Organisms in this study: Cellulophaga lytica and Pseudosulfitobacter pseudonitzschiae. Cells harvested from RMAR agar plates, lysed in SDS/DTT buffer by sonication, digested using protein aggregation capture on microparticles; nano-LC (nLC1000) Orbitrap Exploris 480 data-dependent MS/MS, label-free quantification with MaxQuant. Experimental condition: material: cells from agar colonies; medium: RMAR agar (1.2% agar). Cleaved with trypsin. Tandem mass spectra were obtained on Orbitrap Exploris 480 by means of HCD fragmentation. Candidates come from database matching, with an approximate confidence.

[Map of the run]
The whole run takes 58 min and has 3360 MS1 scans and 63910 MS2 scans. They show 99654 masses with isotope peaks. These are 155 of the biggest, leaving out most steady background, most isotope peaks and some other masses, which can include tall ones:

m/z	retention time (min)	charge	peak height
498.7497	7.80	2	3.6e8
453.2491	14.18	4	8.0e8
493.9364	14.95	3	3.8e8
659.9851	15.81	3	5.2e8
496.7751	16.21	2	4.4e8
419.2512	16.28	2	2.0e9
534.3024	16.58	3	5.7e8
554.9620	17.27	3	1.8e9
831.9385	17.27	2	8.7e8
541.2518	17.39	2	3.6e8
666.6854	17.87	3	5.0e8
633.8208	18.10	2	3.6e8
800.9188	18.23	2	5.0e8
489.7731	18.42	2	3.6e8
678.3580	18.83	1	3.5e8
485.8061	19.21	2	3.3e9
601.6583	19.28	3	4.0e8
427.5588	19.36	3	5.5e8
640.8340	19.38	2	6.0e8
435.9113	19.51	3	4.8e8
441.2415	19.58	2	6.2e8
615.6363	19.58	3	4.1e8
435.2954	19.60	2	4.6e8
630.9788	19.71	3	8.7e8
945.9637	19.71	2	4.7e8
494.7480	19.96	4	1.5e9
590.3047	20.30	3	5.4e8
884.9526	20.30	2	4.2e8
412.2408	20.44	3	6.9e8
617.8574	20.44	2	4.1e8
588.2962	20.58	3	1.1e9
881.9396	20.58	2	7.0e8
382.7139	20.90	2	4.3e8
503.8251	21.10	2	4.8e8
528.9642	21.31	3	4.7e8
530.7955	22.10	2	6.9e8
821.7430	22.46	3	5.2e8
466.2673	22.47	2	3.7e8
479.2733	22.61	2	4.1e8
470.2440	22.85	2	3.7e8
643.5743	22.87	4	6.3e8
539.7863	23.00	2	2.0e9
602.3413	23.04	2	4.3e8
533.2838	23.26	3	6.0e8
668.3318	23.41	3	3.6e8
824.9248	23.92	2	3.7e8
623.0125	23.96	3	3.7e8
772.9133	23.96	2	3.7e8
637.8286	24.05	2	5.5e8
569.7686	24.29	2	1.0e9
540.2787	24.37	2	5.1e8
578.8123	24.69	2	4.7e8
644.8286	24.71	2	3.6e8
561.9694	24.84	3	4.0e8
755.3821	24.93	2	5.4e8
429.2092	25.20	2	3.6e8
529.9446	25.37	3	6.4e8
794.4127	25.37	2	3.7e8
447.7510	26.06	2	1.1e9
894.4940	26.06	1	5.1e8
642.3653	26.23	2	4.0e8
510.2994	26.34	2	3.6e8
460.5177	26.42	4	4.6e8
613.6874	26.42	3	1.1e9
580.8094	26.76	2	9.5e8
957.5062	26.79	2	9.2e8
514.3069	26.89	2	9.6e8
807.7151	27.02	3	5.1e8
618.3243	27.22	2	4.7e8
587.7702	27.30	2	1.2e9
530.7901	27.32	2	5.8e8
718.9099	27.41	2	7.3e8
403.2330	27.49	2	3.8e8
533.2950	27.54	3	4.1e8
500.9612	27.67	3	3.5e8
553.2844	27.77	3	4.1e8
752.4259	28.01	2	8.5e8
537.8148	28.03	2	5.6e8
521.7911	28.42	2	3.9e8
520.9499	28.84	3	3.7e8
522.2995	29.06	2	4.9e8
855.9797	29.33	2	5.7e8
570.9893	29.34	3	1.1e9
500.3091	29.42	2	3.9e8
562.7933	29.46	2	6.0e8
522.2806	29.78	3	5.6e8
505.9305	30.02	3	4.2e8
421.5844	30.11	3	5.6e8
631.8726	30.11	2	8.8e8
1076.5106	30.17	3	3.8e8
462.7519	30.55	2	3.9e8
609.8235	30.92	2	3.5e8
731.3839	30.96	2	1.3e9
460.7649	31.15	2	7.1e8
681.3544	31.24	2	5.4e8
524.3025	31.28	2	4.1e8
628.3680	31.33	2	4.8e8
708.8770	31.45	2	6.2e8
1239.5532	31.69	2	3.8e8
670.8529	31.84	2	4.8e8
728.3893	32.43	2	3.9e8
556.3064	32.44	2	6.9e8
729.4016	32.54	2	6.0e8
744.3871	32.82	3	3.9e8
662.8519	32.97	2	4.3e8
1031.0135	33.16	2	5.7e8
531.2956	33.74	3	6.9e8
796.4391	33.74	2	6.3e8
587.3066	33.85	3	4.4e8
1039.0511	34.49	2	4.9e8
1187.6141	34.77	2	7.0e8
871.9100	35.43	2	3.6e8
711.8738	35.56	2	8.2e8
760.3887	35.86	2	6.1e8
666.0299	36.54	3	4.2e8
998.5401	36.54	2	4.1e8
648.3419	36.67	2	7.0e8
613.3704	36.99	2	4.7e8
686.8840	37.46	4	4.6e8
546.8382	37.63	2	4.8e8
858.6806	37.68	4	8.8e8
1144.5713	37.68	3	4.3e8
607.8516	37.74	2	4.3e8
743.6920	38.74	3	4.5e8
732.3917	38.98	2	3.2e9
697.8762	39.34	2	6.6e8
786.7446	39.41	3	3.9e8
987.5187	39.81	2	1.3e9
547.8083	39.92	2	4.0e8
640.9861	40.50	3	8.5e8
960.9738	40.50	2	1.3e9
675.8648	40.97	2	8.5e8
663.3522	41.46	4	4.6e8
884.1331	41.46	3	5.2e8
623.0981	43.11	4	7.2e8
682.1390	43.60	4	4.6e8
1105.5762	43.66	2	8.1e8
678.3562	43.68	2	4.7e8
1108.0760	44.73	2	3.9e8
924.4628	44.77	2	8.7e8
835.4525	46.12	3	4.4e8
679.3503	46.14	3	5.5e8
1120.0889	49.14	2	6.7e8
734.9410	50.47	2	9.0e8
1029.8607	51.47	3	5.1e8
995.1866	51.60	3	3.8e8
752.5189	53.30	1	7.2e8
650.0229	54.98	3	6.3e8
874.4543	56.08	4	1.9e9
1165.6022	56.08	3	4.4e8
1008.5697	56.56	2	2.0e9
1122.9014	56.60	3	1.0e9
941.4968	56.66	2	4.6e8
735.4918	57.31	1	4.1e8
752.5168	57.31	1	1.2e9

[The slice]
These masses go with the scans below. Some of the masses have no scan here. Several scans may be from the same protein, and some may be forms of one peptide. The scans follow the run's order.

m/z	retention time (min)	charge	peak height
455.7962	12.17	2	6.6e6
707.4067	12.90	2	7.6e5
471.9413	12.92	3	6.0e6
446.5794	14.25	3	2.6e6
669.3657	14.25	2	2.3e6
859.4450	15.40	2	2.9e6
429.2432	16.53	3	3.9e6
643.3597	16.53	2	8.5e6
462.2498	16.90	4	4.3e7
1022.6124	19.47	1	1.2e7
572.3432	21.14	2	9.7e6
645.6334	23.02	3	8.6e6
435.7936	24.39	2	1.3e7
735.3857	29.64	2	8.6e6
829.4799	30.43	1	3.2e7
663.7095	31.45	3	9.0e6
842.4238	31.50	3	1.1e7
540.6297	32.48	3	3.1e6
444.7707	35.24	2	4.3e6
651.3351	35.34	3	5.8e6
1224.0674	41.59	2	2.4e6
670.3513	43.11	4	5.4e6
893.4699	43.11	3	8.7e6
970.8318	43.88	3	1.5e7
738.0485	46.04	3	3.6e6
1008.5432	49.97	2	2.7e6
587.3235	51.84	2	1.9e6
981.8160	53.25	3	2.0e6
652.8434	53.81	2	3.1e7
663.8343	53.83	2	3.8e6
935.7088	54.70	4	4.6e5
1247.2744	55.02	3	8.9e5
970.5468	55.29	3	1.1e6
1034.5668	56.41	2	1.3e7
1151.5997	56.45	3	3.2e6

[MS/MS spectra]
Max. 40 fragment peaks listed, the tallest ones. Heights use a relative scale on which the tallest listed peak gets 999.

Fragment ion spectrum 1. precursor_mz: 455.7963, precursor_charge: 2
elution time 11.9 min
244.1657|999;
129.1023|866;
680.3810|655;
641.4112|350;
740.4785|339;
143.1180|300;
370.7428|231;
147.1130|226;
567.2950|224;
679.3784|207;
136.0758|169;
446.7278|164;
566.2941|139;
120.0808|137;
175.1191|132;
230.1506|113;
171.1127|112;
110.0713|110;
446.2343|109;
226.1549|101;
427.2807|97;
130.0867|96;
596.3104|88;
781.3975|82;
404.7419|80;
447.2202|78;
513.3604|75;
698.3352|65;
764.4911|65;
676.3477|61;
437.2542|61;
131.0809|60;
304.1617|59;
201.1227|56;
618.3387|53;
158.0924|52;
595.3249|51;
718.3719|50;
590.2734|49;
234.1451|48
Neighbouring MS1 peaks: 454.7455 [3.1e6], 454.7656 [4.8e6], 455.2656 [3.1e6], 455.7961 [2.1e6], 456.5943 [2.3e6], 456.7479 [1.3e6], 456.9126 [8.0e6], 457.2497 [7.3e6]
Peptide candidates:
1. GLVQRPLK - firm
Fragment assignments:
ion	m/z
y1	147.1130
y5	641.4112
y6	740.4785
y6²⁺	370.7428
y7²⁺	427.2807
b2	171.1127
y1-H2O	129.1023
y1-NH3	130.0867
a2	143.1180

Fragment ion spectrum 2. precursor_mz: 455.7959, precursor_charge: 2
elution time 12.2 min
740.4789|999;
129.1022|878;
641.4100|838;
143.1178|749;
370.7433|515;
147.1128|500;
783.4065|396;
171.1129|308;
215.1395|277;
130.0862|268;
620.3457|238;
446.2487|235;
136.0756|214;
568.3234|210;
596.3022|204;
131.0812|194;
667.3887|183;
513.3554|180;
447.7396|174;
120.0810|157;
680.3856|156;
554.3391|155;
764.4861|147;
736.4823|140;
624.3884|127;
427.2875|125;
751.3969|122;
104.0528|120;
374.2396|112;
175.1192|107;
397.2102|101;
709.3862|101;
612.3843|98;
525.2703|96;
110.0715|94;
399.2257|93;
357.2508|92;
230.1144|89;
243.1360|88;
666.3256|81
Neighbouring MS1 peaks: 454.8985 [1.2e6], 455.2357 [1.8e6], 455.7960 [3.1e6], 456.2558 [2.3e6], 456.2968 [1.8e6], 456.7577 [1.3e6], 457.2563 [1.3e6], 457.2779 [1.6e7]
The same precursor as scan 1 and at about the same time. Recurring here: scan 1's b2, y1, y5, y6, y6²⁺ and y7²⁺.
Peptide candidates:
1. GLVQRPLK - firm
Fragment assignments:
ion	m/z
y1	147.1128
y3	357.2508
y4	513.3554
y5	641.4100
y6	740.4789
y6²⁺	370.7433
y7²⁺	427.2875
b2	171.1129
b5	554.3391
b7	764.4861
y1-H2O	129.1022
y1-NH3	130.0862
y5-NH3	624.3884
a2	143.1178
a7	736.4823
Probable second peptide in the scan: ELVGHGLGK, 2+, precursor 455.26. Ions: b2 243.1360, y4 374.2396, b4 399.2257, y6 568.3234, y7 667.3887

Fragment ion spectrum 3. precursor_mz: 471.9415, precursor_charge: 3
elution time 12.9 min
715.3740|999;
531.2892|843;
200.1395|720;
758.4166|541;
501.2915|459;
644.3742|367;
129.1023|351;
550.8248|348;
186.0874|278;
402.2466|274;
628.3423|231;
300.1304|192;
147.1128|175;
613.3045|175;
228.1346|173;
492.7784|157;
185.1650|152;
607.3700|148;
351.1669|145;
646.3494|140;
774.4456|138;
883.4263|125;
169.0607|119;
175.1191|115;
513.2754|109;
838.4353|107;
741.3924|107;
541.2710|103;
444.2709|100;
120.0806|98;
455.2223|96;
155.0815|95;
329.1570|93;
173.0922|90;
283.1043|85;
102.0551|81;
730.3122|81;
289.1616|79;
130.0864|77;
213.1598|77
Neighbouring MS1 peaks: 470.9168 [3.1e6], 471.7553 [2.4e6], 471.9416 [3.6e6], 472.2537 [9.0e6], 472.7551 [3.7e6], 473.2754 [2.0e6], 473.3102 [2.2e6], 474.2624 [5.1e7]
Peptide candidates:
1. EALVNLKNEGAKK - firm
Fragment assignments:
ion	m/z
y1	147.1128
y6	646.3494
y7	774.4456
y8²⁺	444.2709
y9²⁺	501.2915
y10²⁺	550.8248
y11²⁺	607.3700
y1-H2O	129.1023
y1-NH3	130.0864
y6-H2O	628.3423
y9-NH3²⁺	492.7784
a1	102.0551
a2	173.0922
Probable second peptide in the scan: ANNIELNR, 2+, precursor 472.25. Ions: y1 175.1191, b2 186.0874, y2 289.1616, b3 300.1304, y3 402.2466, y4 531.2892, y5 644.3742, y6 758.4166

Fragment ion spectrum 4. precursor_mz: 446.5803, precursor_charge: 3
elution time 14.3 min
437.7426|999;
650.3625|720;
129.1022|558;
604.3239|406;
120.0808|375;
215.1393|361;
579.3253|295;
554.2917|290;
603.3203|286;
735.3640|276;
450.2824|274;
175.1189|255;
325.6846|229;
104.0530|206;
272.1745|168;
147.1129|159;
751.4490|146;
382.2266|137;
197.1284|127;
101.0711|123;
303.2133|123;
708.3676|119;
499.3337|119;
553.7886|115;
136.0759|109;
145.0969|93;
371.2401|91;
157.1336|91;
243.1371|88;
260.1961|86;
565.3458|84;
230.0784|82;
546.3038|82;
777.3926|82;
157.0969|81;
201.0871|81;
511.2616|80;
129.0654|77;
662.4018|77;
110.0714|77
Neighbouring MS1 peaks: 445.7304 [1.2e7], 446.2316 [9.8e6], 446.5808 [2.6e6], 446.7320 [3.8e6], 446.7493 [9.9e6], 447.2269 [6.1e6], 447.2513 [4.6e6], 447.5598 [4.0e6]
Peptide candidates:
1. GASNTGVSVVYKR - good
Fragment assignments:
ion	m/z
y1	175.1189
y2	303.2133
y4	565.3458
y6	751.4490
b2	129.0654
a2	101.0711
immonium Y	136.0759

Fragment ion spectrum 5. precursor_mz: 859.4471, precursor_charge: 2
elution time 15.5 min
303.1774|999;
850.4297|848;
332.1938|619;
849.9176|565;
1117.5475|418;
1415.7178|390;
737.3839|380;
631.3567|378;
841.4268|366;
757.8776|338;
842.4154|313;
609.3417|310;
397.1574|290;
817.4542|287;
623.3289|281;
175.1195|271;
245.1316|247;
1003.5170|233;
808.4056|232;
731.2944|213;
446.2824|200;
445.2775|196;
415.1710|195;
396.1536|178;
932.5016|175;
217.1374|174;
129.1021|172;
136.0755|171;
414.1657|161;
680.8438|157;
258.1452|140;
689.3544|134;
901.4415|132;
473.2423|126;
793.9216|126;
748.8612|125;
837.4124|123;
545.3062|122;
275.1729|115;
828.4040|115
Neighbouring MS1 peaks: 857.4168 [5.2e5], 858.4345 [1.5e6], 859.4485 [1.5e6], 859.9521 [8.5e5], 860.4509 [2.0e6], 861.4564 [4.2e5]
Peptide candidates:
1. MLLDKNADKTVADQR - firm
Fragment assignments:
ion	m/z
y1	175.1195
y2	303.1774
y6	689.3544
y7	817.4542
y9	1003.5170
y10	1117.5475
y11²⁺	623.3289
y12²⁺	680.8438
y13²⁺	737.3839
y14²⁺	793.9216
b2	245.1316
b4	473.2423
b8	901.4415
b13	1415.7178
a2	217.1374

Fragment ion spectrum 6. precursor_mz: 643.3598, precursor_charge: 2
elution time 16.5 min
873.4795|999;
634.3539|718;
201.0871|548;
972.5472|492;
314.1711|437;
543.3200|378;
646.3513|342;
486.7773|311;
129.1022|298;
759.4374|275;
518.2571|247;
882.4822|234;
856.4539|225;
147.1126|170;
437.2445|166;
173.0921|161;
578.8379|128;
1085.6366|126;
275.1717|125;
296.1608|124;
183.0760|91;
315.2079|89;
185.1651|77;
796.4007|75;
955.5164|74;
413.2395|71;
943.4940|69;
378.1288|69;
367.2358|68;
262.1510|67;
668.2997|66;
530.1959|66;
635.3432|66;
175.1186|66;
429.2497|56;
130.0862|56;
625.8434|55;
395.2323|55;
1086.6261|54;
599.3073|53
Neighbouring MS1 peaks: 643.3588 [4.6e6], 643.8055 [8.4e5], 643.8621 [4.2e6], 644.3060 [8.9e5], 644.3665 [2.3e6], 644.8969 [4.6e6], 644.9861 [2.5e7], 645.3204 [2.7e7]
Relative to scan 3, the neutral mass is about 128.10 Da lighter. The peaks in common include scan 3's y1. Shifted by that mass, divided by the ion's charge: scan 3's y6 to 518.2571 (y5 here), y7 to 646.3513 (y6 here), y9²⁺ to 437.2445 (y8²⁺ here), y10²⁺ to 486.7773 (y9²⁺ here), y11²⁺ to 543.3200 (y10²⁺ here).
Peptide candidates:
1. EALVNLKNEGAK - firm
Fragment assignments:
ion	m/z
y1	147.1126
y3	275.1717
y5	518.2571
y6	646.3513
y7	759.4374
y8	873.4795
y8²⁺	437.2445
y9	972.5472
y9²⁺	486.7773
y10	1085.6366
y10²⁺	543.3200
y11²⁺	578.8379
b2	201.0871
b3	314.1711
b4	413.2395
y1-H2O	129.1022
y1-NH3	130.0862
y8-NH3	856.4539
y9-NH3	955.5164
b2-H2O	183.0760
b3-H2O	296.1608
b4-H2O	395.2323
a2	173.0921
parent-H2O²⁺	634.3539

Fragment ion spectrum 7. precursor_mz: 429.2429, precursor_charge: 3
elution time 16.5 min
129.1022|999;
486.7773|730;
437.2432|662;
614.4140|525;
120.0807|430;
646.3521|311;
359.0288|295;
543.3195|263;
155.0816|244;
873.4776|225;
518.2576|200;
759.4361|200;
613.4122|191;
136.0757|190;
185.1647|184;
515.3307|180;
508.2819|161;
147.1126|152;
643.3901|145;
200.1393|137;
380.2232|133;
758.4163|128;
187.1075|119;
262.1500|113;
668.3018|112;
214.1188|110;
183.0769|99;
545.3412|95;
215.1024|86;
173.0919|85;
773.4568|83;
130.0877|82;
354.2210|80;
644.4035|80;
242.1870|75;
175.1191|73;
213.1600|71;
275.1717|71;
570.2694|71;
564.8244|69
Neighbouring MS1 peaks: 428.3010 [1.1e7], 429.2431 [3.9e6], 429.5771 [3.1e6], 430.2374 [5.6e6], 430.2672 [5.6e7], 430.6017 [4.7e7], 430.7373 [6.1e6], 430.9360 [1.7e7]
Same neutral mass as scan 6, at another charge and at about the same time. Shared peaks include that scan's y3, y5, y6, y7, y8, y8²⁺, y9²⁺ and y10²⁺.
Peptide candidates:
1. EALVNLKNEGAK - firm
Fragment assignments:
ion	m/z
y1	147.1126
y3	275.1717
y5	518.2576
y6	646.3521
y7	759.4361
y7²⁺	380.2232
y8	873.4776
y8²⁺	437.2432
y9²⁺	486.7773
y10²⁺	543.3195
y1-H2O	129.1022
y1-NH3	130.0877
y2-H2O	200.1393
b2-H2O	183.0769
a2	173.0919

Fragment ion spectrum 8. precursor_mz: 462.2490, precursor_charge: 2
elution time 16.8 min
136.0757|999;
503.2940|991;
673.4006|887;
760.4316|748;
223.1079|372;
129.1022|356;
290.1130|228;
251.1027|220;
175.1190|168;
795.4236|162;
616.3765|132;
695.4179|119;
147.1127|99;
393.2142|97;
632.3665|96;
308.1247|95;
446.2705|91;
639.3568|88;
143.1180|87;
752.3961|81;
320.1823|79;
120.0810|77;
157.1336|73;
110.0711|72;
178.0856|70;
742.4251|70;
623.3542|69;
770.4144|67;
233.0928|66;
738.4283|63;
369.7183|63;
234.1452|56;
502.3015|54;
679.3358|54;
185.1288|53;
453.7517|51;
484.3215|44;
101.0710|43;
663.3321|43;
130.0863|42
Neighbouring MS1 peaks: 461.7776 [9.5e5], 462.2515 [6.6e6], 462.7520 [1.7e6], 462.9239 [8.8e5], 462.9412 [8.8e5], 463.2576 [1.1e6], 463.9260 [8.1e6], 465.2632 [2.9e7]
Peptide candidates:
1. YSGIGATVR - good
Fragment assignments:
ion	m/z
y1	175.1190
y4	446.2705
y5	503.2940
y6	616.3765
y7	673.4006
y8	760.4316
b2	251.1027
b3	308.1247
y8-H2O	742.4251
b2-H2O	233.0928
b3-H2O	290.1130
a2	223.1079
immonium Y	136.0757

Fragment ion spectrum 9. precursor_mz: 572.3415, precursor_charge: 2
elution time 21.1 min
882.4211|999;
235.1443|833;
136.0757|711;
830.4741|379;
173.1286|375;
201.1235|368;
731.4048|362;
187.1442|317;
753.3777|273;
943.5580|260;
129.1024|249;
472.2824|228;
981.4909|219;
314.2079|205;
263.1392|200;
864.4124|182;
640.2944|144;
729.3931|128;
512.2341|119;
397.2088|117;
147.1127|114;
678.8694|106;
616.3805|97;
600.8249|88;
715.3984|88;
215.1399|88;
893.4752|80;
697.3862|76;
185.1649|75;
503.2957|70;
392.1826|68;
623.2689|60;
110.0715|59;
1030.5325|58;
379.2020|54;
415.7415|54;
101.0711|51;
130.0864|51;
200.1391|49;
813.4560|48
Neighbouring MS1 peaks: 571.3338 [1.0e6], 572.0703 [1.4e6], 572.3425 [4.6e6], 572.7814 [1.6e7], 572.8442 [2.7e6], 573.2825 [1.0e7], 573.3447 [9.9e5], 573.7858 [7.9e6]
Peptide candidates:
1. SLLVDINKNK - firm
Fragment assignments:
ion	m/z
y1	147.1127
y4	503.2957
y5	616.3805
y6	731.4048
y7	830.4741
y7²⁺	415.7415
y8	943.5580
y8²⁺	472.2824
b2	201.1235
b3	314.2079
y1-H2O	129.1024
y1-NH3	130.0864
a2	173.1286
Probable second peptide in the scan: YVELQDSYK, 2+, precursor 572.78. Ions: b2 263.1392, b3 392.1826, y3 397.2088, y4 512.2341, y5 640.2944, y6 753.3777, y7 882.4211, y8 981.4909

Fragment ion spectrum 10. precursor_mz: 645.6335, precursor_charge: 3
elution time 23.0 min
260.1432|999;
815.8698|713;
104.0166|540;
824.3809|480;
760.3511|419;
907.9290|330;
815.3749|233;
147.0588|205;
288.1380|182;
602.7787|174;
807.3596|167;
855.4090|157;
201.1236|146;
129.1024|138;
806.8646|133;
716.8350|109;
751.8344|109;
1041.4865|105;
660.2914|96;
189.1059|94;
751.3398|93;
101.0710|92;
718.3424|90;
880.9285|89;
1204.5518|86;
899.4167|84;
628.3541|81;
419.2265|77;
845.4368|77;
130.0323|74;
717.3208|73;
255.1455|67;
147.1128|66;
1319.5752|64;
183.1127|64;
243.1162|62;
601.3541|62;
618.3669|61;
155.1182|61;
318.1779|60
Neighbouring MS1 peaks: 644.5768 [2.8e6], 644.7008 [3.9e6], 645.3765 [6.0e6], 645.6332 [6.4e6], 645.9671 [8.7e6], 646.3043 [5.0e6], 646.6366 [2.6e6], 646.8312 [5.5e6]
Peptide candidates:
1. C[+71.0371]IQSLDYWHRDENGK - good
Fragment assignments:
ion	m/z
y1	147.1128
y3	318.1779
y6	718.3424
y7	855.4090
y8	1041.4865
y9	1204.5518
y9²⁺	602.7787
y10	1319.5752
y10²⁺	660.2914
y11²⁺	716.8350
y12²⁺	760.3511
y13²⁺	824.3809
y14²⁺	880.9285
b2	288.1380
y1-H2O	129.1024
y12-H2O²⁺	751.3398
y12-NH3²⁺	751.8344
y13-H2O²⁺	815.3749
y13-NH3²⁺	815.8698
a1	147.0588
a2	260.1432
int. SL-H2O	183.1127
int. SL	201.1236
immonium Q	101.0710

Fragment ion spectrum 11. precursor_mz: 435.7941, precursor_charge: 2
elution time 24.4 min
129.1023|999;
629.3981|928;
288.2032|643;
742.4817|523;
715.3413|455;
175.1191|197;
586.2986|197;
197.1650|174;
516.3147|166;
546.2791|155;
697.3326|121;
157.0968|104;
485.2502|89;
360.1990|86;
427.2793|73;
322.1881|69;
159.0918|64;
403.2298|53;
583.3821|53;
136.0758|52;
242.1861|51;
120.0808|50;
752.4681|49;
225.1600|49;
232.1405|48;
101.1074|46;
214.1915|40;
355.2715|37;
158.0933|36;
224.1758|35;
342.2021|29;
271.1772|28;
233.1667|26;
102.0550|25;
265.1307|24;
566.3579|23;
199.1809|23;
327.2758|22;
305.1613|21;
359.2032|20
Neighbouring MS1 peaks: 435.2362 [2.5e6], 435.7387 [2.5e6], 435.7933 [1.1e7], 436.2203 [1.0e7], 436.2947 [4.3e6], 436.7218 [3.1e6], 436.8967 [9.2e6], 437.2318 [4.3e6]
Peptide candidates:
1. KIILDLR - firm
Fragment assignments:
ion	m/z
y1	175.1191
y2	288.2032
y3	403.2298
y4	516.3147
y5	629.3981
y6	742.4817
b2	242.1861
b3	355.2715
b5	583.3821
y1-NH3	158.0933
y2-NH3	271.1772
b2-H2O	224.1758
b2-NH3	225.1600
b5-NH3	566.3579
a1	101.1074
a2	214.1915
a3	327.2758
parent-NH3²⁺	427.2793
int. ILD	342.2021

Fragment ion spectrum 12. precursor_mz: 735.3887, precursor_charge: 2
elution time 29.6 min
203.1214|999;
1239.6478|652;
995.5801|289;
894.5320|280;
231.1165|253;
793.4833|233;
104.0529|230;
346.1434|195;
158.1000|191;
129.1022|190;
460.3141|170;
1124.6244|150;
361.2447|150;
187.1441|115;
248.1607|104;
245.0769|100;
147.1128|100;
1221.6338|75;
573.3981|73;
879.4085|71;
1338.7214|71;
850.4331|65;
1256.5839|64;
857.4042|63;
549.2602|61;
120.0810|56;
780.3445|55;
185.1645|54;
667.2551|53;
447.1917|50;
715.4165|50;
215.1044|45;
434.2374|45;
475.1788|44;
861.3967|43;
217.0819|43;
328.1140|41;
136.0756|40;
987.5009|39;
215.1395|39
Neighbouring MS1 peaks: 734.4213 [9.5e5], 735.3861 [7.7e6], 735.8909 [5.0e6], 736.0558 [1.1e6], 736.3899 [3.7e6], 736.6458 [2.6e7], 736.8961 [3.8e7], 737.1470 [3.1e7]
Peptide candidates:
1. MVDETTGYIVLTK - good
Fragment assignments:
ion	m/z
y1	147.1128
y2	248.1607
y3	361.2447
y4	460.3141
y5	573.3981
y7	793.4833
y8	894.5320
y9	995.5801
y10	1124.6244
y11	1239.6478
y12	1338.7214
b2	231.1165
b3	346.1434
y1-H2O	129.1022
y11-H2O	1221.6338
a2	203.1214
int. LT-CO	187.1441
int. VD	215.1044
int. LT	215.1395
int. DE-CO	217.0819
int. DE	245.0769
immonium M	104.0529
immonium Y	136.0756

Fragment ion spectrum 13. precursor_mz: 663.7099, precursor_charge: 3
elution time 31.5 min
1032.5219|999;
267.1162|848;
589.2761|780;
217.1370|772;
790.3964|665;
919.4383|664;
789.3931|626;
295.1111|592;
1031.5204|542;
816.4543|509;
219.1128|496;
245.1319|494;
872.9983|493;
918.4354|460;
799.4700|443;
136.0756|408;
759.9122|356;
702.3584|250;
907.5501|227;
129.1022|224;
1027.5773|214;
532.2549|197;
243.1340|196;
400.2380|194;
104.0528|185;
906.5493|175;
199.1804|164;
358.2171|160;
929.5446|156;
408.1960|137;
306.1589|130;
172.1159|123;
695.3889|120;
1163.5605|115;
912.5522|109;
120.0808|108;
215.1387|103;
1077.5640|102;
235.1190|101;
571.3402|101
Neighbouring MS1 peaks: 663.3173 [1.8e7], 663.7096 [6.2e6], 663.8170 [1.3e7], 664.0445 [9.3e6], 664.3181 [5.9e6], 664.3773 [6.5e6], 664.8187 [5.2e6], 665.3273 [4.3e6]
Peptide candidates:
1. MLIIEAYKDLPADKAGLK - good
Fragment assignments:
ion	m/z
y8	799.4700
y8²⁺	400.2380
y9	912.5522
y10	1027.5773
y13²⁺	695.3889
y14²⁺	759.9122
y15²⁺	816.4543
y16²⁺	872.9983
y17²⁺	929.5446
b2	245.1319
b3	358.2171
b9	1077.5640
y1-H2O	129.1022
a2	217.1370
immonium M	104.0528
immonium Y	136.0756
Probable second peptide in the scan: YMLESIGPEMR, 2+, precursor 663.32. Ions: b2 295.1111, y2 306.1589, b3 408.1960, y4 532.2549, y5 589.2761, y6 702.3584, y7 789.3931, y8 918.4354, y9 1031.5204

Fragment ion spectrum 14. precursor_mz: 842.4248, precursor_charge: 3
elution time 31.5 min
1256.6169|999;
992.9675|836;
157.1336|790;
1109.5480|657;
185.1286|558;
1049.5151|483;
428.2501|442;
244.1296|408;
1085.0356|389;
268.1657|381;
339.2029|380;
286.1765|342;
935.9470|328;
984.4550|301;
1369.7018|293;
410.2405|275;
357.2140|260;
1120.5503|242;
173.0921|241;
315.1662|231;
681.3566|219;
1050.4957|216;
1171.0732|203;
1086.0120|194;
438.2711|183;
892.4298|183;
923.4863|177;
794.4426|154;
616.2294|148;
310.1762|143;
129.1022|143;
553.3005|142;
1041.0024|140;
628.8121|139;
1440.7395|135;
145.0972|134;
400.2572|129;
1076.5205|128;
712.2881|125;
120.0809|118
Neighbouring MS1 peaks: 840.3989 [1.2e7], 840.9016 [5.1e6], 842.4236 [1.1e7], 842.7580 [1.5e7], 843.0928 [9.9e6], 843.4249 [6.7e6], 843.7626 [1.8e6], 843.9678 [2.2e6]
Peptide candidates:
1. ALTAAINSNDNAIFGEEIQDKYK - firm
Fragment assignments:
ion	m/z
y2	310.1762
y3	438.2711
y4	553.3005
y5	681.3566
y6	794.4426
y7	923.4863
y9	1109.5480
y10	1256.6169
y10²⁺	628.8121
y11	1369.7018
y12	1440.7395
y15²⁺	892.4298
y16²⁺	935.9470
y17²⁺	992.9675
y18²⁺	1049.5151
y19²⁺	1085.0356
y20²⁺	1120.5503
y21²⁺	1171.0732
b2	185.1286
b3	286.1765
b4	357.2140
b5	428.2501
y1-H2O	129.1022
y17-NH3²⁺	984.4550
y18-NH3²⁺	1041.0024
y19-NH3²⁺	1076.5205
b3-H2O	268.1657
b4-H2O	339.2029
b5-H2O	410.2405
a2	157.1336
a5	400.2572
int. TA-CO	145.0972
int. TA	173.0921
int. DK	244.1296
int. INS	315.1662
immonium F	120.0809

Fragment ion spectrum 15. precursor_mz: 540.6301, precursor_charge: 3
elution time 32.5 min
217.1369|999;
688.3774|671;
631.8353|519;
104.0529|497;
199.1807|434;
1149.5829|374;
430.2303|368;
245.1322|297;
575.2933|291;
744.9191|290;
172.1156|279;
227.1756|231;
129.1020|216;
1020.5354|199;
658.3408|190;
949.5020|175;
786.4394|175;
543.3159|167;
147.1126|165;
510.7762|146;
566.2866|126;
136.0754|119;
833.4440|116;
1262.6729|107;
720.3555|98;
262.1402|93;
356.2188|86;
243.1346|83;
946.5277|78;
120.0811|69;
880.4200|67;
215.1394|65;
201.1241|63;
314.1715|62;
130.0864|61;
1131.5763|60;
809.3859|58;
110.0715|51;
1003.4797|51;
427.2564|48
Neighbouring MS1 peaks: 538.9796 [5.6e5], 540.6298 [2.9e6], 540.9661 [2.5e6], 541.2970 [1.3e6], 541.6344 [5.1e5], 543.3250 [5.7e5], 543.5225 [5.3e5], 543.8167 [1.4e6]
Compared with scan 13, the neutral mass is about 369.24 Da lighter. The peaks in common include that scan's b2. Moved by the same mass, divided by the ion's charge: that scan's y8 to 430.2303 (y4 here), y9 to 543.3159 (y5 here), y10 to 658.3408 (y6 here), y13²⁺ to 510.7762 (y9²⁺ here), y14²⁺ to 575.2933 (y10²⁺ here).
Peptide candidates:
1. MLIIEAYKDLPADK - firm
Fragment assignments:
ion	m/z
y1	147.1126
y2	262.1402
y4	430.2303
y5	543.3159
y6	658.3408
y7	786.4394
y8	949.5020
y9	1020.5354
y9²⁺	510.7762
y10	1149.5829
y10²⁺	575.2933
y11	1262.6729
y11²⁺	631.8353
y12²⁺	688.3774
y13²⁺	744.9191
b2	245.1322
y1-H2O	129.1020
y1-NH3	130.0864
y10-H2O	1131.5763
y10-H2O²⁺	566.2866
a2	217.1369
int. LI-CO	199.1807
int. IE-CO	215.1394
int. LI	227.1756
int. IE	243.1346
int. IEA	314.1715
int. IIE	356.2188
int. IIEA	427.2564
immonium M	104.0529
immonium Y	136.0754

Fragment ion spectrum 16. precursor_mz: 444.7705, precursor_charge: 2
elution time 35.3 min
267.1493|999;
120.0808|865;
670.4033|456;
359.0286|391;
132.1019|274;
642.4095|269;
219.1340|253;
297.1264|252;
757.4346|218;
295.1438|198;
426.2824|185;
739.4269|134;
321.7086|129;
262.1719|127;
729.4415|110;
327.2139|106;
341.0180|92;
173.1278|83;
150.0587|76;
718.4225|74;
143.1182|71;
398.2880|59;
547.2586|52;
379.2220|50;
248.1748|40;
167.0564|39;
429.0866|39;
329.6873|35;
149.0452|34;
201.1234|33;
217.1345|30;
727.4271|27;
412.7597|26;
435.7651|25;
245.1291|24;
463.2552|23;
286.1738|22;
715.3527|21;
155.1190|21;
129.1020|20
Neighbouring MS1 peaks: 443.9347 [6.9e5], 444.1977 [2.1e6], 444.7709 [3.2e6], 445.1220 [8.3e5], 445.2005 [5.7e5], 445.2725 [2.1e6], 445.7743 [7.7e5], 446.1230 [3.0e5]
Peptide candidates: unknown

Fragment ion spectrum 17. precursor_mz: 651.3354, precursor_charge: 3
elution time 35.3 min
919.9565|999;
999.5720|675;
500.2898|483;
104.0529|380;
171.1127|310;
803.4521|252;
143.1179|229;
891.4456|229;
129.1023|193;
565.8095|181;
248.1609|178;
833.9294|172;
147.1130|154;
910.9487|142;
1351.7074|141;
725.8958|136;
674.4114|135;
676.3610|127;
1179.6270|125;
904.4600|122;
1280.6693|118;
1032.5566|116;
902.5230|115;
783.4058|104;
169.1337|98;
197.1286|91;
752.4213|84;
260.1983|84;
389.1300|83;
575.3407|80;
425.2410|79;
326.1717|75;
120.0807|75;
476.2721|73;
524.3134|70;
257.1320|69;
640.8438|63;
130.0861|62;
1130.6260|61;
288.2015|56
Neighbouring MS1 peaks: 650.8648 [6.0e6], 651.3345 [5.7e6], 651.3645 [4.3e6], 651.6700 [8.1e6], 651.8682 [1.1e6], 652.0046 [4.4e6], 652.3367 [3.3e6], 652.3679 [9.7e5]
Peptide candidates:
1. IGDTDVATFKDDATELLK - firm
Fragment assignments:
ion	m/z
y1	147.1130
y2	260.1983
y6	674.4114
y8	904.4600
y9	1032.5566
y10	1179.6270
y11	1280.6693
y11²⁺	640.8438
y12	1351.7074
y12²⁺	676.3610
y13²⁺	725.8958
y14²⁺	783.4058
y15²⁺	833.9294
y16²⁺	891.4456
y17²⁺	919.9565
b2	171.1127
y1-H2O	129.1023
y1-NH3	130.0861
y17-H2O²⁺	910.9487
a2	143.1179
int. GDTD	389.1300
immonium F	120.0807
Probable second peptide in the scan: GIMPVEVVIDTK, 2+, precursor 650.87. Ions: y2 248.1609, y4 476.2721, y5 575.3407, y7 803.4521, y8 902.5230, y9 999.5720

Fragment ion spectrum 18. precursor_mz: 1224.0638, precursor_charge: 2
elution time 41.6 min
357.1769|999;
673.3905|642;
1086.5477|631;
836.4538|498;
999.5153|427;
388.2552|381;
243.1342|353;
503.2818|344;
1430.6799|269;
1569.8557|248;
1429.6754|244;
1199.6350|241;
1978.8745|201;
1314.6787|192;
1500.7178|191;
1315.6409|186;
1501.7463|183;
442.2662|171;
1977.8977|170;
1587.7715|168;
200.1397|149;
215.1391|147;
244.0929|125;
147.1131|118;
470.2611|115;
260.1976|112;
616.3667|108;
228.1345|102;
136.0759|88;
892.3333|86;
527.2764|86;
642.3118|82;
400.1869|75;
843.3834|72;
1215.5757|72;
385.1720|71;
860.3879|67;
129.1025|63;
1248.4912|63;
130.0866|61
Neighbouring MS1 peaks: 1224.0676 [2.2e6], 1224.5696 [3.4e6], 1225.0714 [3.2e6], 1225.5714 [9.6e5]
Peptide candidates:
1. EILLGTWWRDMQM[Oxidation]EGHEDGK - speculative
2. EILLGTWWRDM[Oxidation]QMEGHEDGK - speculative
Fragment assignments for the leading candidate:
ion	m/z
y1	147.1131
b2	243.1342
b8	999.5153
y1-H2O	129.1025
y1-NH3	130.0866
a2	215.1391

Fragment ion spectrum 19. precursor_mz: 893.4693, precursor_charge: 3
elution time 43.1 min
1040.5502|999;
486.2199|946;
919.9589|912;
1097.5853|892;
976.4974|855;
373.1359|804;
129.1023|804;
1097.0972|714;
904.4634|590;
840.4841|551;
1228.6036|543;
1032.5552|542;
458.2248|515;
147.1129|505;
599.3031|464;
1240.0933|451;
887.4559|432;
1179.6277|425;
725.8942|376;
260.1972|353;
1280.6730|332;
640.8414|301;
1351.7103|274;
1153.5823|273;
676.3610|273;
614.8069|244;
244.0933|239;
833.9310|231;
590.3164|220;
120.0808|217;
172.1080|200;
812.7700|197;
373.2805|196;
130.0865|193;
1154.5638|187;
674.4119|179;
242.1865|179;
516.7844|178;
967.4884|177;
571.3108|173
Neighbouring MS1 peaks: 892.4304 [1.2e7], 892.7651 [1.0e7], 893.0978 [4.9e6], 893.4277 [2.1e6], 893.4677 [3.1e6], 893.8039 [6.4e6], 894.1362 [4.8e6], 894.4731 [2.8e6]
Relative to scan 17, this peptide measures about 726.40 Da heavier. Shared peaks include scan 17's y10, y11, y11²⁺, y12, y12²⁺, y13²⁺, y15²⁺ and y17²⁺.
Peptide candidates:
1. AGDEIIKIGDTDVATFKDDATELLK - firm
Fragment assignments:
ion	m/z
y1	147.1129
y2	260.1972
y3	373.2805
y6	674.4119
y8	904.4634
y9	1032.5552
y9²⁺	516.7844
y10	1179.6277
y10²⁺	590.3164
y11	1280.6730
y11²⁺	640.8414
y12	1351.7103
y12²⁺	676.3610
y13²⁺	725.8942
y15²⁺	833.9310
y17²⁺	919.9589
y18²⁺	976.4974
y19²⁺	1040.5502
y20²⁺	1097.0972
b3	244.0933
b4	373.1359
b5	486.2199
b6	599.3031
b8	840.4841
b12	1228.6036
b12²⁺	614.8069
y1-H2O	129.1023
y1-NH3	130.0865
y2-H2O	242.1865
y18-H2O²⁺	967.4884
a5	458.2248
a6	571.3108
parent-H2O³⁺	887.4559
immonium F	120.0808

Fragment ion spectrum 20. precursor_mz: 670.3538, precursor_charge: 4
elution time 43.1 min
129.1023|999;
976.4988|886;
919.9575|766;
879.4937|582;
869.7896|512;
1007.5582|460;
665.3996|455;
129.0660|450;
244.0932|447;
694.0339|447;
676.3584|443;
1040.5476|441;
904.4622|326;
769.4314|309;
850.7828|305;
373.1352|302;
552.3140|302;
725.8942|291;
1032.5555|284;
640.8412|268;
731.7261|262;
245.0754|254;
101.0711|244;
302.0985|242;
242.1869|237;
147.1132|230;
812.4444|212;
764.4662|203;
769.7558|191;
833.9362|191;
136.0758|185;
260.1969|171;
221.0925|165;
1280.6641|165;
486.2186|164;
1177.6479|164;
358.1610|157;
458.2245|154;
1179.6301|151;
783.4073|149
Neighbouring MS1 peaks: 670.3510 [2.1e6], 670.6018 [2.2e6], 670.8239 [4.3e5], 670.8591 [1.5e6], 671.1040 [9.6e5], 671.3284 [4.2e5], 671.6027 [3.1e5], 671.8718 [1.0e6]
The same neutral mass as scan 19, at another charge and at about the same time. Shared peaks include scan 19's y11, y11²⁺, y12²⁺, y13²⁺, y15²⁺, y17²⁺, y18²⁺ and y19²⁺.
Peptide candidates:
1. AGDEIIKIGDTDVATFKDDATELLK - firm
Fragment assignments:
ion	m/z
y1	147.1132
y2	260.1969
y8	904.4622
y9	1032.5555
y10	1179.6301
y11	1280.6641
y11²⁺	640.8412
y12²⁺	676.3584
y13²⁺	725.8942
y14²⁺	783.4073
y15²⁺	833.9362
y17²⁺	919.9575
y18²⁺	976.4988
y19²⁺	1040.5476
y19³⁺	694.0339
y20³⁺	731.7261
y21³⁺	769.4314
y22³⁺	812.4444
y23³⁺	850.7828
y24³⁺	869.7896
b2	129.0660
b3	244.0932
b4	373.1352
b5	486.2186
y1-H2O	129.1023
y2-H2O	242.1869
b9-H2O	879.4937
a2	101.0711
a5	458.2245
int. DE	245.0754
int. GDE	302.0985
int. DEI	358.1610

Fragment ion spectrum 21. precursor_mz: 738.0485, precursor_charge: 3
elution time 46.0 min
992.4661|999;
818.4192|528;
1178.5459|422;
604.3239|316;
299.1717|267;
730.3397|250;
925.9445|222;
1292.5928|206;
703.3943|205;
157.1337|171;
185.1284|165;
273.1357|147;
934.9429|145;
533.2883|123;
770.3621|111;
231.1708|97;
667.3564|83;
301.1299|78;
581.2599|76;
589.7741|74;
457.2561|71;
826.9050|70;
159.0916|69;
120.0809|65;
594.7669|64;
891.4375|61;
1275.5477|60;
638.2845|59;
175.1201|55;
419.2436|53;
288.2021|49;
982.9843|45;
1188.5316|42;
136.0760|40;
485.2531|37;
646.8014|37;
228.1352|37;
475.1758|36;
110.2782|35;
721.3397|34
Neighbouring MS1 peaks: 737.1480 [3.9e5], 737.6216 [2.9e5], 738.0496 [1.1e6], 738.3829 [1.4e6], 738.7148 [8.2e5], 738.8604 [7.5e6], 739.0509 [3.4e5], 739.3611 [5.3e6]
Peptide candidates:
1. GNTALDHAKMQGLSDLESLLV - good
Fragment assignments:
ion	m/z
y2	231.1708
b15²⁺	770.3621
b16²⁺	826.9050
b17²⁺	891.4375
b18²⁺	934.9429
b18-H2O²⁺	925.9445
b19-NH3²⁺	982.9843

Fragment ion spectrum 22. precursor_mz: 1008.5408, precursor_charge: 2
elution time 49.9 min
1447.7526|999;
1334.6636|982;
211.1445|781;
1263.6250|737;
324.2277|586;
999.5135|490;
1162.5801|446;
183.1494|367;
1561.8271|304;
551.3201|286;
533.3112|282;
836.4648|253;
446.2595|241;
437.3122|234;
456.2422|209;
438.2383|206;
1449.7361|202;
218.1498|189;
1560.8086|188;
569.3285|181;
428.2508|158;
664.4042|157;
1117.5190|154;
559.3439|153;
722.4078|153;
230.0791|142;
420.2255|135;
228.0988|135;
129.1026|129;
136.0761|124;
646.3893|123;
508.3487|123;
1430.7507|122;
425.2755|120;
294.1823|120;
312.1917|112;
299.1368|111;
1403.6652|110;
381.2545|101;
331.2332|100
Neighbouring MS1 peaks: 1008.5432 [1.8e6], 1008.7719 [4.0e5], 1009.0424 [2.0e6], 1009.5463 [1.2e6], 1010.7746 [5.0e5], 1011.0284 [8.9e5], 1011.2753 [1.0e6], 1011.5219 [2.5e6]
Peptide candidates:
1. GSTPLILATYYNYLDIAK - firm
Fragment assignments:
ion	m/z
y2	218.1498
y3	331.2332
y4	446.2595
y5	559.3439
y6	722.4078
y8	999.5135
y9	1162.5801
y10	1263.6250
y11	1334.6636
y12	1447.7526
b5	456.2422
b6	569.3285
y1-H2O	129.1026
y4-H2O	428.2508
b3-H2O	228.0988
b5-H2O	438.2383
b6-H2O	551.3201
b7-H2O	664.4042
int. PL-CO	183.1494
int. PL	211.1445
int. TPL-H2O	294.1823
int. TPL	312.1917
int. PLI	324.2277
int. TPLI	425.2755
int. PLIL	437.3122
int. PLILA	508.3487
immonium Y	136.0761

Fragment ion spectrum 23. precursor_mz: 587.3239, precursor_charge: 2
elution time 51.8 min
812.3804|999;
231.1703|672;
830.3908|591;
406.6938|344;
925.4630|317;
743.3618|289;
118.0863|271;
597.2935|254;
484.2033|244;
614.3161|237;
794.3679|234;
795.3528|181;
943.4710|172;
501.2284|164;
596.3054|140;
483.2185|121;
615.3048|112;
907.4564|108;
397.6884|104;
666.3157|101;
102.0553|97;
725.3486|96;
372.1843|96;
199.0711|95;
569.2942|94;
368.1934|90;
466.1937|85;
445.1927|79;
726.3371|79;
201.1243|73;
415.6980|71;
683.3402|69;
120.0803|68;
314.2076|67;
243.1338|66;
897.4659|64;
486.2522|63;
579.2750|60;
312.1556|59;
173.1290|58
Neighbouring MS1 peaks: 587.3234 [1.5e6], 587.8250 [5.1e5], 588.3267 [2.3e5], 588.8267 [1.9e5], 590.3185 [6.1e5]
Peptide candidates:
1. QGLSDLESLLV - firm
Fragment assignments:
ion	m/z
y1	118.0863
y2	231.1703
b5	501.2284
b6	614.3161
b7	743.3618
b8	830.3908
b9	943.4710
b4-H2O	368.1934
b5-H2O	483.2185
b5-NH3	484.2033
b6-H2O	596.3054
b6-NH3	597.2935
b7-H2O	725.3486
b7-NH3	726.3371
b8-H2O	812.3804
b9-H2O	925.4630
int. LS-CO	173.1290
int. LS	201.1243
int. LE	243.1338
int. SLL	314.2076
int. SDLE	445.1927
immonium E	102.0553

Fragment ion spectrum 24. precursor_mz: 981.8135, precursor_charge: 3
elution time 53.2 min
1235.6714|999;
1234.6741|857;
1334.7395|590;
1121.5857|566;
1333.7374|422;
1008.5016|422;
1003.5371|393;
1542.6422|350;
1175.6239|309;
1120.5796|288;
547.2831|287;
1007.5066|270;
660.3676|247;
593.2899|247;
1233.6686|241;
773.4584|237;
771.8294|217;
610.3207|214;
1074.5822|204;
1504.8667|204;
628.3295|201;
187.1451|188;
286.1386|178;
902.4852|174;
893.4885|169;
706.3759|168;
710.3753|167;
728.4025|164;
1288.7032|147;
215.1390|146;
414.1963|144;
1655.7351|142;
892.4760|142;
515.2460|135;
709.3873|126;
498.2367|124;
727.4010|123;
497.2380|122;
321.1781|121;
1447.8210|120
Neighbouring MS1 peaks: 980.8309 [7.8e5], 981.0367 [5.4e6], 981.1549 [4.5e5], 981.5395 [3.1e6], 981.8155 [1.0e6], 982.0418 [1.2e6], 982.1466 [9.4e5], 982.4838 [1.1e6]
Peptide candidates:
1. DGLYEYYLSHDDAILTATELLNNATK - good
Fragment assignments:
ion	m/z
y5	547.2831
y6	660.3676
y7	773.4584
y8	902.4852
y9	1003.5371
y10	1074.5822
y11	1175.6239
y12	1288.7032
b3	286.1386
b13	1542.6422
b13²⁺	771.8294
b14	1655.7351
y14-NH3²⁺	728.4025
Probable second peptide in the scan: TLDQGLVLLDSVINSASSK, 2+, precursor 980.54. Ions: b2 215.1390, y3 321.1781, b5 515.2460, y6 593.2899, b6 628.3295, y7 706.3759, b7 727.4010, y9 892.4760, y10 1007.5066, y11 1120.5796, y12 1233.6686

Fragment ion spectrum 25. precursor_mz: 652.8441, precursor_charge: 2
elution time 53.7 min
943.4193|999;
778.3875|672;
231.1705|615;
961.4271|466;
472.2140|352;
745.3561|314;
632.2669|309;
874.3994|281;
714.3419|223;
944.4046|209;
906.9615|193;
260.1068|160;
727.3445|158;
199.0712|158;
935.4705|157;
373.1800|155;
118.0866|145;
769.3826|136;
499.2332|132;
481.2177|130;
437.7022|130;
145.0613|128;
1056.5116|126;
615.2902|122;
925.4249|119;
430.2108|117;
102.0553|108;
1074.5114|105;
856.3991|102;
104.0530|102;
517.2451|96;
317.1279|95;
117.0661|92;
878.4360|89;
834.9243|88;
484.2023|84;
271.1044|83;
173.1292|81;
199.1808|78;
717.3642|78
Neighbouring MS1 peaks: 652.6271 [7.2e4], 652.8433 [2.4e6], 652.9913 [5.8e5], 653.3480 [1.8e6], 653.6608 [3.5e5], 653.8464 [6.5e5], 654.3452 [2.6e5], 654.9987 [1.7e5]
Relative to scan 23, the neutral mass is about 131.04 Da heavier. Recurring here: scan 23's y1 and y2. Moved by the same mass: that scan's b5 to 632.2669 (b6 here), b6 to 745.3561 (b7 here), b7 to 874.3994 (b8 here), b8 to 961.4271 (b9 here), b9 to 1074.5114 (b10 here).
Peptide candidates:
1. MQGLSDLESLLV - firm
Fragment assignments:
ion	m/z
y1	118.0866
y2	231.1705
b2	260.1068
b3	317.1279
b4	430.2108
b5	517.2451
b6	632.2669
b7	745.3561
b8	874.3994
b9	961.4271
b10	1074.5114
b5-H2O	499.2332
b7-H2O	727.3445
b9-H2O	943.4193
b9-NH3	944.4046
b10-H2O	1056.5116
a7	717.3642
immonium E	102.0553
immonium M	104.0530

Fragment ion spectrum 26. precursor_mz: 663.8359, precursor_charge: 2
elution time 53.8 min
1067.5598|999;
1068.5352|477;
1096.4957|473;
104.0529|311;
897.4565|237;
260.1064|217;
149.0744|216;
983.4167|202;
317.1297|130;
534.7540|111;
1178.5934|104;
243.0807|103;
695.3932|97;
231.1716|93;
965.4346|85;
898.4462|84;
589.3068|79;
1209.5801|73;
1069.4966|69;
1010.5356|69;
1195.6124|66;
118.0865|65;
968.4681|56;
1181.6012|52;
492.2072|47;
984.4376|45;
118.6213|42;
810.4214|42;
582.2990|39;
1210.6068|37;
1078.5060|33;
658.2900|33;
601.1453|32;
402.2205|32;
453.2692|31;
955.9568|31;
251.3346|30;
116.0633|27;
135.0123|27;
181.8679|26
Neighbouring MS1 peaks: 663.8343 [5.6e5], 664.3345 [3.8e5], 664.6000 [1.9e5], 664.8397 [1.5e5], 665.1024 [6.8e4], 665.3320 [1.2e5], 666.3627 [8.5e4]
Relative to scan 25, the neutral mass is about 21.98 Da heavier. Recurring here: that scan's b2, b3, y1 and y2. Moved by the same mass: that scan's b9 to 983.4167, b10 to 1096.4957.
Peptide candidates:
1. MQGLSDLESLLV and a sodium ion in place of a proton (+21.982 Da), position not fixed by the fragments - good
Fragment assignments:
ion	m/z
y1	118.0865
y2	231.1716
y6	695.3932
y7	810.4214
y8	897.4565
y9	1010.5356
y10	1067.5598
y11	1195.6124
b2	260.1064
b3	317.1297
b9	983.4167
b10	1096.4957
b11	1209.5801
y11-NH3	1178.5934
b2-NH3	243.0807
immonium M	104.0529

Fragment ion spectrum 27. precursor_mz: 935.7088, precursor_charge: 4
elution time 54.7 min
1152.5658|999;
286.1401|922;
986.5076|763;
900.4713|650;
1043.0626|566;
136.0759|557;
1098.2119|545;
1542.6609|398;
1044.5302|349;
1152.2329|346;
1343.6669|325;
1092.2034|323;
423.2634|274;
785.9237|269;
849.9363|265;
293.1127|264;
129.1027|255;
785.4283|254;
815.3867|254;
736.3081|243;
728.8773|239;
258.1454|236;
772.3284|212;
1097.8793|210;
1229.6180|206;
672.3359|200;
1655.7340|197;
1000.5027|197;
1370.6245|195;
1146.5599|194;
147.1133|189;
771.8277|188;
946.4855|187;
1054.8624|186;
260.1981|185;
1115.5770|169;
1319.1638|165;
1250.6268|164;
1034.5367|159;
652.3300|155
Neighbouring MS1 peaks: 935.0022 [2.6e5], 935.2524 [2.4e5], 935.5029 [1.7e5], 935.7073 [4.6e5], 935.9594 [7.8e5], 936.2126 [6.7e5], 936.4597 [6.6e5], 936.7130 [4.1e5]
Against scan 24, this peptide measures about 796.39 Da heavier. The peaks in common include scan 24's b3, b13, b13²⁺ and b14. Shifted by that mass: scan 24's y5 to 1343.6669 (y11 here).
Peptide candidates:
1. DGLYEYYLSHDDAILTATELLNNATKYNDYLK - firm
Fragment assignments:
ion	m/z
y1	147.1133
y2	260.1981
y3	423.2634
y5	652.3300
y6	815.3867
y8	1044.5302
y9	1115.5770
y10	1229.6180
y11	1343.6669
y11²⁺	672.3359
y12²⁺	728.8773
y13²⁺	785.4283
y14²⁺	849.9363
y15²⁺	900.4713
y17²⁺	986.5076
y18²⁺	1043.0626
y26³⁺	1000.5027
y27³⁺	1054.8624
y28³⁺	1097.8793
y29³⁺	1152.2329
b3	286.1401
b12²⁺	736.3081
b13	1542.6609
b13²⁺	771.8277
b14	1655.7340
y1-H2O	129.1027
y18-NH3²⁺	1034.5367
a3	258.1454
int. YE	293.1127
immonium Y	136.0759
b13²⁺ isotope	772.3284
y13²⁺ isotope	785.9237
y28³⁺ isotope	1098.2119
y29³⁺ isotope	1152.5658

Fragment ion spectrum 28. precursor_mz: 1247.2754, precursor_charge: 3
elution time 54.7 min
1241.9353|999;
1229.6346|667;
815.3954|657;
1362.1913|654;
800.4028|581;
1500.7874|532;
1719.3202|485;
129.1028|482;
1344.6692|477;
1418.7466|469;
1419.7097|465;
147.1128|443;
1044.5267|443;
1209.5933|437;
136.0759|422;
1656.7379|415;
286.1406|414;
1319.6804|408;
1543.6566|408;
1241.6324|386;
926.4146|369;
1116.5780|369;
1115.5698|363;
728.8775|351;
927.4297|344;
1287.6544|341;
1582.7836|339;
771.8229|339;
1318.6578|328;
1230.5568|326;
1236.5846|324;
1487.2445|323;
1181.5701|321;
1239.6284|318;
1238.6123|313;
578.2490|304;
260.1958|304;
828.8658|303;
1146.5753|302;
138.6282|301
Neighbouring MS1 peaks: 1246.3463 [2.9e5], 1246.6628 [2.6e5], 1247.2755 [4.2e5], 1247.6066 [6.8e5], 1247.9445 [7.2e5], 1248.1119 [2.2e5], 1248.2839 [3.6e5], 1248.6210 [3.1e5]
The same neutral mass as scan 27, in a different charge state and at about the same time. The peaks in common include scan 27's b13²⁺, y1, y2, y6, y8, y9, y10 and y12²⁺.
Peptide candidates:
1. DGLYEYYLSHDDAILTATELLNNATKYNDYLK - good
Fragment assignments:
ion	m/z
y1	147.1128
y2	260.1958
y6	815.3954
y8	1044.5267
y9	1115.5698
y10	1229.6346
y12²⁺	728.8775
y23²⁺	1318.6578
y24²⁺	1362.1913
y25²⁺	1418.7466
b3	286.1406
b5	578.2490
b13²⁺	771.8229
y1-H2O	129.1028
y22-NH3²⁺	1241.6324
y29-NH3²⁺	1719.3202
b16-H2O²⁺	926.4146
immonium Y	136.0759
y9 isotope	1116.5780

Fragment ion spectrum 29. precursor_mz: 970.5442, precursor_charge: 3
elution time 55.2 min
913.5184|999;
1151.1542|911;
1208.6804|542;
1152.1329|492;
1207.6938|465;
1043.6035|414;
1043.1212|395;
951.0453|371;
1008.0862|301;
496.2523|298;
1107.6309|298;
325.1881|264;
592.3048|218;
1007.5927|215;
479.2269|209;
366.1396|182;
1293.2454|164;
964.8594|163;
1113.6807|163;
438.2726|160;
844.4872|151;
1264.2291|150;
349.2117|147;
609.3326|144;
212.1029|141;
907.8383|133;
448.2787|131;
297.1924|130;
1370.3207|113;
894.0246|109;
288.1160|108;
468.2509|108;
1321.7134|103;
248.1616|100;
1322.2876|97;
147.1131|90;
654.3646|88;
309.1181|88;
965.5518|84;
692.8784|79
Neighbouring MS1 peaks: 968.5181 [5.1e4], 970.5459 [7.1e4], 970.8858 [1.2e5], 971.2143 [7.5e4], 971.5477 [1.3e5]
Peptide candidates:
1. GNPGGLLSEAINVTNLFVPRGELIVTTK - firm
Fragment assignments:
ion	m/z
y1	147.1131
y2	248.1616
y3	349.2117
y4	448.2787
y10	1113.6807
y15²⁺	844.4872
y16²⁺	894.0246
y17²⁺	951.0453
y18²⁺	1007.5927
y19²⁺	1043.1212
y20²⁺	1107.6309
y21²⁺	1151.1542
y22²⁺	1207.6938
y23²⁺	1264.2291
y26³⁺	913.5184
b6	496.2523
b7	609.3326
b4-NH3	309.1181
b5-NH3	366.1396
b6-NH3	479.2269
b7-NH3	592.3048
parent-NH3³⁺	964.8594
int. NP	212.1029
int. PGGL	325.1881
int. PGGLL	438.2726
y18²⁺ isotope	1008.0862

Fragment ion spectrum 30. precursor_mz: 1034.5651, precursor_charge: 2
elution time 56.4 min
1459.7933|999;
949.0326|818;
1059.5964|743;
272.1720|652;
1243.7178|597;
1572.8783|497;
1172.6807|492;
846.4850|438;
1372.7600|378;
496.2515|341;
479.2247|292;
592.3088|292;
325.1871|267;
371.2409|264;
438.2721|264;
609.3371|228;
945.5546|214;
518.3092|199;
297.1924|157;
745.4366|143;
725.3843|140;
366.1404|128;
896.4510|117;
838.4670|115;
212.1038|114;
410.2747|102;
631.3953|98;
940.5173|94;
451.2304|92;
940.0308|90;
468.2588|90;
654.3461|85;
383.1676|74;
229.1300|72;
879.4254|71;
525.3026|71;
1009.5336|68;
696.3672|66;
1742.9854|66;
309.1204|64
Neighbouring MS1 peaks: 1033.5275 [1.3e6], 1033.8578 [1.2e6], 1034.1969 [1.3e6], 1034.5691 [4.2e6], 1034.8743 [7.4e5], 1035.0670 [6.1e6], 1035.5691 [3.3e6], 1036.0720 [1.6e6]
Peptide candidates:
1. GNPGGLLSEAINVTNLFVPR - firm
Fragment assignments:
ion	m/z
y2	272.1720
y3	371.2409
y4	518.3092
y5	631.3953
y6	745.4366
y7	846.4850
y8	945.5546
y9	1059.5964
y10	1172.6807
y11	1243.7178
y12	1372.7600
y13	1459.7933
y14	1572.8783
y16	1742.9854
y18²⁺	949.0326
b5	383.1676
b6	496.2515
b7	609.3371
b8	696.3672
b10	896.4510
b11	1009.5336
y18-H2O²⁺	940.0308
y18-NH3²⁺	940.5173
b4-NH3	309.1204
b5-NH3	366.1404
b6-NH3	479.2247
b7-NH3	592.3088
b10-NH3	879.4254
a6	468.2588
int. NP	212.1038
int. PGGL	325.1871
int. PGGLL	438.2721
int. PGGLLS	525.3026

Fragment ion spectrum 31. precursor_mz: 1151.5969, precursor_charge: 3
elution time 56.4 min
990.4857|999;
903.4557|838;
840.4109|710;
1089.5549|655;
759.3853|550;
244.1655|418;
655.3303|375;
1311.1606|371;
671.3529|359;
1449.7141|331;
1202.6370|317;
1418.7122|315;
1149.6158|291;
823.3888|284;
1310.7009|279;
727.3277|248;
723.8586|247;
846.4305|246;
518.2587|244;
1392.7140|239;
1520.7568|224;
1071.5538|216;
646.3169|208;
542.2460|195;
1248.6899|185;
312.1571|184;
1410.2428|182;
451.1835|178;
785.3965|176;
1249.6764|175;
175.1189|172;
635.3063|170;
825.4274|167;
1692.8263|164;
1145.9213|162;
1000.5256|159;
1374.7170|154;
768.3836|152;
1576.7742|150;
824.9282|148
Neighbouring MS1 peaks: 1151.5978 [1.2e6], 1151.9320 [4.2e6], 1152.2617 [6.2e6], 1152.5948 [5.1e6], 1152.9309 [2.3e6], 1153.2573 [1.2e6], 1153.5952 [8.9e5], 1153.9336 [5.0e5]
Peptide candidates:
1. NAPVDTEIPLVVLVNGSSASASEIVSGSLQDLDR - good
Fragment assignments:
ion	m/z
y1	175.1189
y4	518.2587
y5	646.3169
y7	846.4305
y8	903.4557
y9	990.4857
y10	1089.5549
y11	1202.6370
y13	1418.7122
y15	1576.7742
b7	727.3277
b8	840.4109
b11	1149.6158
b12	1248.6899
y10-H2O	1071.5538
b8-NH3	823.3888
parent-NH3³⁺	1145.9213
int. PVD	312.1571
int. PVDTE	542.2460
int. PVDTEI	655.3303

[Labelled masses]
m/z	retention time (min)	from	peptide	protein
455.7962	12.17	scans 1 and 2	GLVQRPLK	Carboxyl-terminal protease (F0RH93)
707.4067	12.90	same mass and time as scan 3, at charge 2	EALVNLKNEGAKK	Carboxyl-terminal protease (F0RH93)
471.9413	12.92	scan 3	EALVNLKNEGAKK	Carboxyl-terminal protease (F0RH93)
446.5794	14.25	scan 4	GASNTGVSVVYKR	Carboxyl-terminal protease (F0RH93)
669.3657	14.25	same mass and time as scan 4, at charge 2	GASNTGVSVVYKR	Carboxyl-terminal protease (F0RH93)
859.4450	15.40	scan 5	MLLDKNADKTVADQR	Ankyrin (F0RDA5)
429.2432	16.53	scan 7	EALVNLKNEGAK	Carboxyl-terminal protease (F0RH93)
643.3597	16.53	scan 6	EALVNLKNEGAK	Carboxyl-terminal protease (F0RH93)
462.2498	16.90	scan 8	YSGIGATVR	Carboxyl-terminal protease (F0RH93)
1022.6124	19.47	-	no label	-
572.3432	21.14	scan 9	SLLVDINKNK	Carboxyl-terminal protease (F0RH93)
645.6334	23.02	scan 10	C[+71.0371]IQSLDYWHRDENGK	Carboxyl-terminal protease (F0RH93)
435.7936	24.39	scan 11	KIILDLR	Carboxyl-terminal protease (F0RH93)
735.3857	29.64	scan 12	MVDETTGYIVLTK	Carboxyl-terminal protease (F0RH93)
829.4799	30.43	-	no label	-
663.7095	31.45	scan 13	MLIIEAYKDLPADKAGLK	Carboxyl-terminal protease (F0RH93)
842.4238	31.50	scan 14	ALTAAINSNDNAIFGEEIQDKYK	Carboxyl-terminal protease (F0RH93)
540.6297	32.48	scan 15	MLIIEAYKDLPADK	Carboxyl-terminal protease (F0RH93)
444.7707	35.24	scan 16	no label	-
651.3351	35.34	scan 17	IGDTDVATFKDDATELLK	Carboxyl-terminal protease (F0RH93)
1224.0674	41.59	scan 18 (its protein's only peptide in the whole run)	EILLGTWWRDMQM[Oxidation]EGHEDGK (only a guess)	soj, if the peptide is right (rests on one peptide)
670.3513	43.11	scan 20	AGDEIIKIGDTDVATFKDDATELLK	Carboxyl-terminal protease (F0RH93)
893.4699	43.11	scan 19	AGDEIIKIGDTDVATFKDDATELLK	Carboxyl-terminal protease (F0RH93)
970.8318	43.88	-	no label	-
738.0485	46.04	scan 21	GNTALDHAKMQGLSDLESLLV	Ankyrin (F0RDA5)
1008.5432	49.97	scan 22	GSTPLILATYYNYLDIAK	Ankyrin (F0RDA5)
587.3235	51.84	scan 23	QGLSDLESLLV	Ankyrin (F0RDA5)
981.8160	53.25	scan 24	DGLYEYYLSHDDAILTATELLNNATK	Carboxyl-terminal protease (F0RH93)
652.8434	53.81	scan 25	MQGLSDLESLLV	Ankyrin (F0RDA5)
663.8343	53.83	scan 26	MQGLSDLESLLV plus a sodium ion in place of a proton (+21.982 Da), site not determined	Ankyrin (F0RDA5)
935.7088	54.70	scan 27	DGLYEYYLSHDDAILTATELLNNATKYNDYLK	Carboxyl-terminal protease (F0RH93)
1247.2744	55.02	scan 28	DGLYEYYLSHDDAILTATELLNNATKYNDYLK	Carboxyl-terminal protease (F0RH93)
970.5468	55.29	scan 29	GNPGGLLSEAINVTNLFVPRGELIVTTK	Carboxyl-terminal protease (F0RH93)
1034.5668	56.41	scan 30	GNPGGLLSEAINVTNLFVPR	Carboxyl-terminal protease (F0RH93)
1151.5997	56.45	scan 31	NAPVDTEIPLVVLVNGSSASASEIVSGSLQDLDR	Carboxyl-terminal protease (F0RH93)

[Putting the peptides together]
- Scans 1, 2, 3, 4, 6, 7, 8, 9, 10, 11, 12, 13, 14, 15, 17, 19, 20, 24, 27, 28, 29, 30 and 31: 19 peptides of Carboxyl-terminal protease (Celly_1306, F0RH93). These scans cover residues 94-102, 108-163, 187-199, 210-256, 270-303, 315-322, 343-357, 452-484 and 511-542 of its 542 residues.
- Scans 5, 21, 22, 23, 25 and 26: 5 peptides of Ankyrin (Celly_3030, F0RDA5). These scans cover residues 38-55 and 122-157 of its 157 residues.